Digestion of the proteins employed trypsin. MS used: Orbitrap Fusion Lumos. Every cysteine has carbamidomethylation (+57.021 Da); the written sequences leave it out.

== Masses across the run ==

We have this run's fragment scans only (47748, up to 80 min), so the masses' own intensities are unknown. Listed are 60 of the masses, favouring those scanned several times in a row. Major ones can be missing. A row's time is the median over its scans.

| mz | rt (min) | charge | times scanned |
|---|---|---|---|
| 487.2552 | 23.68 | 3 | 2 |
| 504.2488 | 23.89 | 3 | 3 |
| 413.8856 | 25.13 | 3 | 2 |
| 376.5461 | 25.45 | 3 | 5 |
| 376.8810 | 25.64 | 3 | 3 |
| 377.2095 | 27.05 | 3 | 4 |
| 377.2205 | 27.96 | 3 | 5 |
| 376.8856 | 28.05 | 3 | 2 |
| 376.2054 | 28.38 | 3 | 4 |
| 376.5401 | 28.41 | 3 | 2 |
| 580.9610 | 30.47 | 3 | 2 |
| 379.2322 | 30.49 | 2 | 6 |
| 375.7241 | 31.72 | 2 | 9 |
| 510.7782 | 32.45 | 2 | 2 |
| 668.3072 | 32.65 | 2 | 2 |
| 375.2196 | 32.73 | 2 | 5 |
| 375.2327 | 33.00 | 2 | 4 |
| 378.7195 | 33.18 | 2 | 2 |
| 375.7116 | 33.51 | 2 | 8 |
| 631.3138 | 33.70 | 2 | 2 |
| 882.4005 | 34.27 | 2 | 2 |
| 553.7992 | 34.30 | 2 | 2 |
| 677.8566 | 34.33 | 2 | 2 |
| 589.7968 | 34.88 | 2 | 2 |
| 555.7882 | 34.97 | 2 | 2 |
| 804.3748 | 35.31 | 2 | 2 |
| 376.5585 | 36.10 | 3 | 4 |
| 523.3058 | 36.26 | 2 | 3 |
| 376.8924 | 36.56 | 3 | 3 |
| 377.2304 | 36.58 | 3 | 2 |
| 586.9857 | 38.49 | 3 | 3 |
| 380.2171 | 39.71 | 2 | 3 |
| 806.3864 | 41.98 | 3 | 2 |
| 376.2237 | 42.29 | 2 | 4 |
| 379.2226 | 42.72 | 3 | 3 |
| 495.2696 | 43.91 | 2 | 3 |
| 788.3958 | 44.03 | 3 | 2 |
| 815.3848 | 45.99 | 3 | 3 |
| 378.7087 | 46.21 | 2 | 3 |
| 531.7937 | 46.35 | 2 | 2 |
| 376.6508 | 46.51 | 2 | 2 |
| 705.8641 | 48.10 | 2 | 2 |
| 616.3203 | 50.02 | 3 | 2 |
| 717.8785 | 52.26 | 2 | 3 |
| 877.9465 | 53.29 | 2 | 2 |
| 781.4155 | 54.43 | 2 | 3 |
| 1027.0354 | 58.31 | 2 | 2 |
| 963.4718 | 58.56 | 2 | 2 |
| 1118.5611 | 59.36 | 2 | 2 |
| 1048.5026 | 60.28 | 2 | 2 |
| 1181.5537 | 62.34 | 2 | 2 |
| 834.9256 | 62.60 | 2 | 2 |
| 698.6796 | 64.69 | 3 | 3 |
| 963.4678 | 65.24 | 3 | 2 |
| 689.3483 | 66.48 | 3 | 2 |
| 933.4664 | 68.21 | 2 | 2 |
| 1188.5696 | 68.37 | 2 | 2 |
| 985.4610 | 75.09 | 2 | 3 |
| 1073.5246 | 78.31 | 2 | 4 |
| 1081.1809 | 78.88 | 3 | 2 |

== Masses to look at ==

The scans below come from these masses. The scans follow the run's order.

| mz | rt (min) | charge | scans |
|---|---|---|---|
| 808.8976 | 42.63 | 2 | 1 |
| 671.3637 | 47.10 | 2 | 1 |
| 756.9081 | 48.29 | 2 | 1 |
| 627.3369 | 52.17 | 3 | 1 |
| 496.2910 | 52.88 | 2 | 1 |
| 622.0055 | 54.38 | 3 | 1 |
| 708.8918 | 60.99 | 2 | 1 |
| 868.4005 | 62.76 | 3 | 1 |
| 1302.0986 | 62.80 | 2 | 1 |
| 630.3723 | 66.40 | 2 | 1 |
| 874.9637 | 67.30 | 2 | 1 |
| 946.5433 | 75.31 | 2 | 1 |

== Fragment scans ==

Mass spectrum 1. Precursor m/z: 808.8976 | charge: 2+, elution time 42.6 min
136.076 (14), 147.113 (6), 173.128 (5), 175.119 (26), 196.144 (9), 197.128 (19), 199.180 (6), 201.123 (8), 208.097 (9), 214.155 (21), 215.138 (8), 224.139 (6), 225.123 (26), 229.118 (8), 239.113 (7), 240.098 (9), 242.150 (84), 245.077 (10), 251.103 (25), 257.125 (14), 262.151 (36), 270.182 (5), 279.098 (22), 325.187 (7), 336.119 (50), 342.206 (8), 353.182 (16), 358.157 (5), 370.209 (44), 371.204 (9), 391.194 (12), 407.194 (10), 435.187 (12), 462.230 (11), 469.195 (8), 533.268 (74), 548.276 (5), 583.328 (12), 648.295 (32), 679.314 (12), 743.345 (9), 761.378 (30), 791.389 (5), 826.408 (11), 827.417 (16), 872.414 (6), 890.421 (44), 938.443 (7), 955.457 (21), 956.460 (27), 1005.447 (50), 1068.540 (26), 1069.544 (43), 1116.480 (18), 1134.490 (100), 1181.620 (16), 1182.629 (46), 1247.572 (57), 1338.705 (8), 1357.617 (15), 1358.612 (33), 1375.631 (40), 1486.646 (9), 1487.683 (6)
Annotated peaks: 336.119 [b3] | 1182.629 [y10] | 1069.544 [y9] | 956.460 [y8] | 175.119 [y1] | 251.103 [a2] | 279.098 [b2] | 827.417 [y7] | 136.076 [imm. Y] | 583.328 [y5] | 435.187 [b4] | 407.194 [a4] | 1338.705 [y12] | 938.443 [y8-18] | 270.182 [int(GVL)] | 548.276 [b5]
Leading candidate: DYGVLLEN(deam)EGHTLR
Reliability: 80%

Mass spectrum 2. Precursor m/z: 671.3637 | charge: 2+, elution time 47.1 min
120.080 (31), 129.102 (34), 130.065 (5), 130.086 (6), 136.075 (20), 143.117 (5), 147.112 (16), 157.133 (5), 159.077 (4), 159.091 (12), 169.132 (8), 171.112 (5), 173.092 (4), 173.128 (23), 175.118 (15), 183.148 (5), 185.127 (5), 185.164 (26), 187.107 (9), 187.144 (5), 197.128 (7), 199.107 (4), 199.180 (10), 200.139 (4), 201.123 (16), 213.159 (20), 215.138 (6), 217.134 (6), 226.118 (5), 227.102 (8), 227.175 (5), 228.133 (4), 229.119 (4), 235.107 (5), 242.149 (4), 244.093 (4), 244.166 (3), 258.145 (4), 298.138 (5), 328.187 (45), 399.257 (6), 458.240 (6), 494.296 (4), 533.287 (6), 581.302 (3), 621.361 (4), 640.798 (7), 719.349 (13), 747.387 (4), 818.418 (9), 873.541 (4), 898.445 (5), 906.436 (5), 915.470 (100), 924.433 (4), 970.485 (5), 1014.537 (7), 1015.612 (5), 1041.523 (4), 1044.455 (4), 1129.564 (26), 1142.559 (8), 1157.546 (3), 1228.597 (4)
Annotated peaks: 915.470 [y9] | 328.187 [b3] | 1129.564 [y11] | 185.164 [a2] | 213.159 [b2] | 175.118 [y1] | 719.349 [y7] | 818.418 [y8] | 169.132 [int(VP-28)] | 197.128 [int(VP)] | 1014.537 [y10] | 458.240 [y9(2+)] | 533.287 [y5] | 171.112 [int(LG)] | 143.117 [int(LG-28)] | 898.445 [y9-17] | 244.093 [int(GEG)]
Leading candidate: IVDVPVGEGMLGR
Reliability: 99%

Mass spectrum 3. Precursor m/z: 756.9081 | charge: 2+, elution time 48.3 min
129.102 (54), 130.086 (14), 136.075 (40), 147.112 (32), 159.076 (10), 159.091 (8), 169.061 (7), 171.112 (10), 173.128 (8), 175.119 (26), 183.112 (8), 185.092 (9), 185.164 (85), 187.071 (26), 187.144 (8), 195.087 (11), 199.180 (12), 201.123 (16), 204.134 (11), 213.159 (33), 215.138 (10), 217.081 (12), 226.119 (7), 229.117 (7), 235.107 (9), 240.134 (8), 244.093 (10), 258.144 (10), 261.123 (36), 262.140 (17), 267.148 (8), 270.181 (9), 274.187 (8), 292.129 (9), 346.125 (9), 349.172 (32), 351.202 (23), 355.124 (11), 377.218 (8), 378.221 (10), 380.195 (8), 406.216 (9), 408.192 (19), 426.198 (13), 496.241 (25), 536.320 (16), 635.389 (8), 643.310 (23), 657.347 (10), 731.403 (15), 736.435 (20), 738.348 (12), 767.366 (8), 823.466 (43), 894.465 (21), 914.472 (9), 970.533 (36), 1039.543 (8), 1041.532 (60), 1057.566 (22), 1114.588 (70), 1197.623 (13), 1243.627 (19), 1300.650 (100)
Annotated peaks: 1300.650 [y12] | 185.164 [a2] | 1114.588 [y10] | 823.466 [y7] | 136.075 [imm. Y] | 970.533 [y8] | 213.159 [b2] | 175.119 [y1] | 187.071 [int(GE)] | 1057.566 [y9] | 736.435 [y6] | 1243.627 [y11] | 201.123 [int(TV)] | 536.320 [y4] | 244.093 [int(GEG)] | 159.076 [int(GE-28)] | 171.112 [int(LG)] | 292.129 [int(GSF)] | 270.181 [b3] | 235.107 [int(SF)] | 173.128 [int(TV-28)] | 635.389 [y5] | 183.112 [int(TV-18)] | 274.187 [y2] | 169.061 [int(GE-18)]
Leading candidate: VLGEGSFSTVYVVR
Reliability: 99%

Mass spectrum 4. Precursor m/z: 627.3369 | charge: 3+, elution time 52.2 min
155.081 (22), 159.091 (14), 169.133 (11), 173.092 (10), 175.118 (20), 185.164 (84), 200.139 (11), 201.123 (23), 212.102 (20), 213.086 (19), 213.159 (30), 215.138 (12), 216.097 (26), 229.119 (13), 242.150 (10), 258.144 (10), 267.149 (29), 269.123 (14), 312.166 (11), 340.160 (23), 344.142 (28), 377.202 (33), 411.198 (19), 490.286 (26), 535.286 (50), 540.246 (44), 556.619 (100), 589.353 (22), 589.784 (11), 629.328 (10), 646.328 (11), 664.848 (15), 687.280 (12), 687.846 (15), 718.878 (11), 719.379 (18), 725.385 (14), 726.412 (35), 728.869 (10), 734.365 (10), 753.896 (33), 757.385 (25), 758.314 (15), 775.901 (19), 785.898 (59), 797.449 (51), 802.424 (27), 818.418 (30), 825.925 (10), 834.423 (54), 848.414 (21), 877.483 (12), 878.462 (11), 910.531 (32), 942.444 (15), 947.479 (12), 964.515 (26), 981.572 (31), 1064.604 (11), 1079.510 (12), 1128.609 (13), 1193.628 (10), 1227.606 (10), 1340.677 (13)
Annotated peaks: 556.619 [y17(3+)] | 185.164 [a2] | 785.898 [y16(2+)] | 834.423 [y17(2+)] | 797.449 [y7] | 726.412 [y6] | 377.202 [y3] | 753.896 [y16-64(2+)] | 910.531 [y8] | 981.572 [y9] | 213.159 [b2] | 802.424 [y17-64(2+)] | 490.286 [y4] | 757.385 [y15(2+)] | 340.160 [int(PGGGA)] | 589.353 [y5] | 212.102 [int(PGG)] | 411.198 [int(PGGGAA)] | 664.848 [y12(2+)] | 269.123 [int(PGGG)] | 725.385 [y15-64(2+)] | 1128.609 [y10] | 646.328 [b14(2+)] | 1064.604 [y10-64] | 629.328 [y11(2+)] | 728.869 [y14(2+)] | 258.144 [y2-18]
Leading candidate: LVPGGGAAEM(ox)ALAHVLTEK
Reliability: 99%

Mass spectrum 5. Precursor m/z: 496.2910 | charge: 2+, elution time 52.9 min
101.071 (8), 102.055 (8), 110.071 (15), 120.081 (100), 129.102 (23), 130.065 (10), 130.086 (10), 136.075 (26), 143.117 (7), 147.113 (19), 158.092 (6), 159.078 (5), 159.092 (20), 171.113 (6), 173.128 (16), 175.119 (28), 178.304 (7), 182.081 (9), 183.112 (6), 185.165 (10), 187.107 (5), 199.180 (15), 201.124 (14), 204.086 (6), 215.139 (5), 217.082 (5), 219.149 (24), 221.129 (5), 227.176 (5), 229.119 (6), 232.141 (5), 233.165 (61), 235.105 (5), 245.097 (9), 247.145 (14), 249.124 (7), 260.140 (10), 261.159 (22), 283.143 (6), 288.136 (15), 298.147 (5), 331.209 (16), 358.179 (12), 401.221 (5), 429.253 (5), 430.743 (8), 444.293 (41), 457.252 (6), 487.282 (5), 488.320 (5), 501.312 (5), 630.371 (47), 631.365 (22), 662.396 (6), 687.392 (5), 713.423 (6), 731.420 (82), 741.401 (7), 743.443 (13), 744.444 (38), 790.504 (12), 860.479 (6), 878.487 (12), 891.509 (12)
Annotated peaks: 120.081 [imm. F] | 731.420 [y6] | 233.165 [a2] | 630.371 [y5] | 444.293 [y4] | 175.119 [y1] | 261.159 [b2] | 159.092 [imm. W] | 331.209 [y3] | 288.136 [int(TW)] | 878.487 [y7] | 260.140 [int(TW-28)] | 430.743 [y7-18(2+)] | 249.124 [int(FT)] | 860.479 [y7-18] | 158.092 [y1-17] | 401.221 [int(TWI)] | 232.141 [y2] | 221.129 [int(FT-28)] | 487.282 [p-18(2+)]
Leading candidate: LFTWIVGR
Reliability: 99%

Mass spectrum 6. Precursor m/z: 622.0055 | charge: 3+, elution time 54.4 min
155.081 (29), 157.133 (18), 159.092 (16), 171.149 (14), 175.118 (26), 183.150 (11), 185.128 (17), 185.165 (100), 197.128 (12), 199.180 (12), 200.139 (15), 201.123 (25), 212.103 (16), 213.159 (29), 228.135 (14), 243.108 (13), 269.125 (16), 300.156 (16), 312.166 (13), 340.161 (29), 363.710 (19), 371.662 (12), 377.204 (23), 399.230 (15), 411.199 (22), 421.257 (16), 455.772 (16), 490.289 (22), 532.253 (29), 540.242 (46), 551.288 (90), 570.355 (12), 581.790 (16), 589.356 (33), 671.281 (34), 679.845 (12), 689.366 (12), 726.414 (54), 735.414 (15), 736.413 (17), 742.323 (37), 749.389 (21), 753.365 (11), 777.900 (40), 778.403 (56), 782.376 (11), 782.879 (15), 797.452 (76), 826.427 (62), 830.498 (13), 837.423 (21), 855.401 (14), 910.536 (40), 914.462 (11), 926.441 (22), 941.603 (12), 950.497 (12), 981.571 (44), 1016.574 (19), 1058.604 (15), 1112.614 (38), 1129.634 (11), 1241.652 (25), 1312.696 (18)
Compared with scan 4, the neutral mass is about 15.99 Da lighter. Recurring here: that scan's b2, y3, y4, y5, y6, y7, y8 and y9. Moved by the same mass, divided by the ion's charge: scan 4's y10 to 1112.614, y15(2+) to 749.389, y16(2+) to 777.900, y17(2+) to 826.427, y17(3+) to 551.288.
Annotated peaks: 185.165 [a2] | 551.288 [y17(3+)] | 797.452 [y7] | 826.427 [y17(2+)] | 778.403 [y16(2+)+i] | 726.414 [y6] | 981.571 [y9] | 910.536 [y8] | 777.900 [y16(2+)] | 1112.614 [y10] | 589.356 [y5] | 213.159 [b2] | 155.081 [int(PG)] | 340.161 [int(PGGGA)] | 1241.652 [y11] | 377.204 [y3] | 490.289 [y4] | 411.199 [int(PGGGAA)] | 749.389 [y15(2+)] | 363.710 [y6(2+)] | 1312.696 [y12] | 157.133 [int(AL-28)] | 185.128 [int(AL)] | 212.103 [int(PGG)] | 455.772 [y8(2+)] | 269.125 [int(PGGG)] | 421.257 [int(LAHV)] | 399.230 [y7(2+)] | 243.108 [int(GGGA)] | 197.128 [int(VP)]
Leading candidate: LVPGGGAAEMALAHVLTEK
Reliability: 99%

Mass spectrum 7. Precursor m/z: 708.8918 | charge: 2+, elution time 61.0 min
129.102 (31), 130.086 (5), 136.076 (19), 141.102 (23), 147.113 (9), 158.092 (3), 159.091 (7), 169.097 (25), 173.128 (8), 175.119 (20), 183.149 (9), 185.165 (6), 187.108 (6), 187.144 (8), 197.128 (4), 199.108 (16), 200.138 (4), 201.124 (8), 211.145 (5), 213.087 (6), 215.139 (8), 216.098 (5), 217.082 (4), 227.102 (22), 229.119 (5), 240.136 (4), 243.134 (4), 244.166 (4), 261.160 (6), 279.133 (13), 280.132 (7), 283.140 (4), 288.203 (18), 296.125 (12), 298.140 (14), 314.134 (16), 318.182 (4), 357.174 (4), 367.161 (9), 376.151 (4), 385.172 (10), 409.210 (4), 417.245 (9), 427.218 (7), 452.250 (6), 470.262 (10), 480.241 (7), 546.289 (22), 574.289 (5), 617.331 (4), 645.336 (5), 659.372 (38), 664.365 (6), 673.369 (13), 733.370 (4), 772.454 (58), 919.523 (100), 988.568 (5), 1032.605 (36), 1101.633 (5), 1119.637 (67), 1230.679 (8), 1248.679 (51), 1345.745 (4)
Annotated peaks: 919.523 [y7] | 1119.637 [y9] | 772.454 [y6] | 1248.679 [y10] | 659.372 [y5] | 1032.605 [y8] | 169.097 [b2] | 141.102 [a2] | 546.289 [y4] | 227.102 [int(PE)] | 175.119 [y1] | 288.203 [y2] | 199.108 [int(PE-28)] | 314.134 [int(PES)] | 298.140 [b3] | 673.369 [y11(2+)] | 296.125 [int(PES-18)] | 385.172 [b4] | 417.245 [y3] | 367.161 [b4-18] | 1230.679 [y10-18] | 215.139 [int(LE-28)] | 201.124 [int(SL)] | 173.128 [int(SL-28)] | 427.218 [int(PESL)] | 280.132 [b3-18] | 480.241 [b5-18] | 664.365 [y11-18(2+)] | 261.160 [int(LF)] | 1101.633 [y9-18] | 574.289 [int(PESLF)] | 217.082 [int(ES)] | 243.134 [int(LE)] | 1345.745 [y11] | 357.174 [a4] | 158.092 [y1-17]
Leading candidate: APESLFLLEELR
Reliability: 99%

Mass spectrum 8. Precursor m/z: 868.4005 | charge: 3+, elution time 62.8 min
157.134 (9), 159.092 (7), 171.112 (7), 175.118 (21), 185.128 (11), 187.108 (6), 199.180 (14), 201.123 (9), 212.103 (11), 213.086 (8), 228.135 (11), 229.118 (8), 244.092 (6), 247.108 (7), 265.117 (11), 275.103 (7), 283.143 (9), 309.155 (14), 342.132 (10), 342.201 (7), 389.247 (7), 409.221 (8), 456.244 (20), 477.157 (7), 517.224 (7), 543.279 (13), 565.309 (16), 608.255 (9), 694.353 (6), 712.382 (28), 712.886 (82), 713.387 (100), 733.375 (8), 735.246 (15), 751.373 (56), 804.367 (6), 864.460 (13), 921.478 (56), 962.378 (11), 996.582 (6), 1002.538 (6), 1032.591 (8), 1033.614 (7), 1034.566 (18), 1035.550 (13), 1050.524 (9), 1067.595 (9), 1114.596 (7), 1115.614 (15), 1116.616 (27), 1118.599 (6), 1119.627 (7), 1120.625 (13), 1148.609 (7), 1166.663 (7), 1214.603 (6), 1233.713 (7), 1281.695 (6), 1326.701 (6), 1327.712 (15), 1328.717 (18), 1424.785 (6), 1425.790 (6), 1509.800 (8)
Annotated peaks: 921.478 [y9] | 751.373 [y7] | 175.118 [y1] | 456.244 [int(DLNL)] | 1034.566 [y10] | 565.309 [y5] | 735.246 [int(PDEYDD)] | 864.460 [y8] | 228.135 [int(GIG)] | 265.117 [a2] | 342.132 [int(PDE)] | 608.255 [b5] | 409.221 [y3] | 1148.609 [y11] | 275.103 [b2-18] | 477.157 [b4-18] | 694.353 [y6] | 244.092 [int(GEG)]
Leading candidate: EYSDLPDEYDDLNLGIGEGVAYR
Reliability: 90%

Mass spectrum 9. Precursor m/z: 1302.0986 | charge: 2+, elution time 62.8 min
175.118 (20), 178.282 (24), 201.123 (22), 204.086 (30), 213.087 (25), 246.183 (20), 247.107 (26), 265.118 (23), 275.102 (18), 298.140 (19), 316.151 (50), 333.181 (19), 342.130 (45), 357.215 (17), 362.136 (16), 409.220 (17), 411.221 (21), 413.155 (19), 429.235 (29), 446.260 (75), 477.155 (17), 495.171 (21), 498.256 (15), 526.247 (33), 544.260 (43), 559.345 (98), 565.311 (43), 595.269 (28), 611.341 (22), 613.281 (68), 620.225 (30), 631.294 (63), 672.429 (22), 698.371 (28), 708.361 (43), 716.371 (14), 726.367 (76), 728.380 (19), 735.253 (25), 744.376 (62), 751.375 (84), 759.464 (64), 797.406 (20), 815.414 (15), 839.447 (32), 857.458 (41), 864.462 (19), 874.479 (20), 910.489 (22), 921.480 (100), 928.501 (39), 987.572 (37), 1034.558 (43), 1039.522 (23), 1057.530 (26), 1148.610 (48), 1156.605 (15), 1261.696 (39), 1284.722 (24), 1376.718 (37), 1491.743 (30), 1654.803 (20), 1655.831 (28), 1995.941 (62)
The same neutral mass as scan 8, at another charge and at about the same time. The peaks in common include that scan's y1, y3, y5, y7, y8, y9, y10 and y11.
Annotated peaks: 921.480 [y9] | 751.375 [y7] | 1995.941 [y18] | 316.151 [int(SDL)] | 1148.610 [y11] | 342.130 [int(PDE)] | 1034.558 [y10] | 565.311 [y5] | 1261.696 [y12] | 1376.718 [y13] | 1491.743 [y14] | 620.225 [int(PDEYD)] | 735.253 [int(PDEYDD)] | 265.118 [a2] | 495.171 [b4] | 175.118 [y1] | 1654.803 [y15] | 298.140 [int(SDL-18)] | 864.462 [y8] | 275.102 [b2-18] | 477.155 [b4-18] | 409.220 [y3] | 362.136 [b3-18]
Leading candidate: EYSDLPDEYDDLNLGIGEGVAYR
Reliability: 99%

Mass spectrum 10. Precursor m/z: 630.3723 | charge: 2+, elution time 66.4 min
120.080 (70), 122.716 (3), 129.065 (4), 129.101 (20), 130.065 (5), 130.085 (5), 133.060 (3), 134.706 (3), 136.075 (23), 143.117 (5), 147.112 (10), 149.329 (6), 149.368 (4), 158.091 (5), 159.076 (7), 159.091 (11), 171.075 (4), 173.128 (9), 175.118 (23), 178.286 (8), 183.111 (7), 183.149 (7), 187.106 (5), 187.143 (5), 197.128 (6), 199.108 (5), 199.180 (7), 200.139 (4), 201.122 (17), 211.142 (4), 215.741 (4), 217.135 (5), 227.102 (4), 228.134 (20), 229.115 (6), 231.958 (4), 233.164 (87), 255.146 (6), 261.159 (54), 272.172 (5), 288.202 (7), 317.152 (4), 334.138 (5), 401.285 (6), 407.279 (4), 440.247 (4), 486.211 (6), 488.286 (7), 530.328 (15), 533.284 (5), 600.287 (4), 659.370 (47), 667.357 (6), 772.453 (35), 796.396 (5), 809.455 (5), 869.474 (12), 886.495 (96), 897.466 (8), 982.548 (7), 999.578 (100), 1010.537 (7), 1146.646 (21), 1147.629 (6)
Annotated peaks: 999.578 [y8] | 886.495 [y7] | 233.164 [a2] | 120.080 [imm. F] | 261.159 [b2] | 659.370 [y5] | 772.453 [y6] | 175.118 [y1] | 1146.646 [y9] | 228.134 [int(IN)] | 530.328 [y4] | 869.474 [y7-17] | 982.548 [y8-17] | 488.286 [b4] | 288.202 [y2] | 401.285 [y3] | 158.091 [y1-17] | 200.139 [int(IN-28)]
Leading candidate: IFINIEEILR
Reliability: 99%

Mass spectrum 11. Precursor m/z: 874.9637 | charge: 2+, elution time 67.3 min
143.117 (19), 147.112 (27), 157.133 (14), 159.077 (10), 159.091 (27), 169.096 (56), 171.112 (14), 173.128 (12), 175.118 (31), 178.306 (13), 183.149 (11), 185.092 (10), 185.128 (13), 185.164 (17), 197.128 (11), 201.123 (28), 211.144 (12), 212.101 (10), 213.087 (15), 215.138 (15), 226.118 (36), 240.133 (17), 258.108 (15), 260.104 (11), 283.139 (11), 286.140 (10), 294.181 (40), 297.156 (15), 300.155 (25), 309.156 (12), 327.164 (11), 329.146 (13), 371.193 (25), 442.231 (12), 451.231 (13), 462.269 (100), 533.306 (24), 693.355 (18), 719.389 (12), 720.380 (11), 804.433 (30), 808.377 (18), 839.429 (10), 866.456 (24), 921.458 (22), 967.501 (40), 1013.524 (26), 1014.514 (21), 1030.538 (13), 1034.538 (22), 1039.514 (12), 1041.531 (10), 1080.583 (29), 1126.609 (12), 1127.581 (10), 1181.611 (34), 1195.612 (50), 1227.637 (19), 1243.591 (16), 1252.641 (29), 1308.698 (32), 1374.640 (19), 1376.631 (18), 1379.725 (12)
Annotated peaks: 462.269 [y4] | 169.096 [b2] | 294.181 [y2] | 226.118 [int(PAG)] | 159.091 [imm. W] | 147.112 [y1] | 1013.524 [y8] | 533.306 [y5] | 866.456 [y7] | 1227.637 [y10] | 240.133 [b3] | 297.156 [b4] | 1030.538 [b10] | 451.231 [int(PAGPQ)] | 1126.609 [y9] | 719.389 [y6] | 309.156 [int(PQT-18)] | 283.139 [int(GPQ)] | 327.164 [int(PQT)] | 839.429 [y15(2+)]
Leading candidate: APAGPQTIFFWAPAFK
Reliability: 99%

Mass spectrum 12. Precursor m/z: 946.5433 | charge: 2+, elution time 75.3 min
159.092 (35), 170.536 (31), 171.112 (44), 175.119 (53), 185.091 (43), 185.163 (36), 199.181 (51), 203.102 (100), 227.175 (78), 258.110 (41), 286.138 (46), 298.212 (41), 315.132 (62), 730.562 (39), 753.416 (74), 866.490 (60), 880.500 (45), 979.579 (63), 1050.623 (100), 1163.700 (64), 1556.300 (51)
Annotated peaks: 1050.623 [b11] | 203.102 [y2] | 227.175 [b2] | 1163.700 [b12] | 979.579 [b10] | 199.181 [a2] | 286.138 [int(EGV)] | 171.112 [int(AV)] | 185.091 [y2-18] | 298.212 [b3]
Leading candidate: ILAPTLAEAVALLQEGVSP
Reliability: 90%

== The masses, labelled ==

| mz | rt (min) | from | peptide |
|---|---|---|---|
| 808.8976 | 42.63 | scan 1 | DYGVLLEN(deam)EGHTLR (uncertain) |
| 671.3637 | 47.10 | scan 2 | IVDVPVGEGMLGR |
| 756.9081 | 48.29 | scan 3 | VLGEGSFSTVYVVR |
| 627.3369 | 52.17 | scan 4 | LVPGGGAAEM(ox)ALAHVLTEK |
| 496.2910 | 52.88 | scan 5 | LFTWIVGR |
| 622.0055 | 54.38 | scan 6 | LVPGGGAAEMALAHVLTEK |
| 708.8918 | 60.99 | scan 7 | APESLFLLEELR |
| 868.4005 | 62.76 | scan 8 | EYSDLPDEYDDLNLGIGEGVAYR |
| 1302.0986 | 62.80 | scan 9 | EYSDLPDEYDDLNLGIGEGVAYR |
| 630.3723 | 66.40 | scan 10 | IFINIEEILR |
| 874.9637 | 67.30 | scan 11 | APAGPQTIFFWAPAFK |
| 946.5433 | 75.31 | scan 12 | ILAPTLAEAVALLQEGVSP |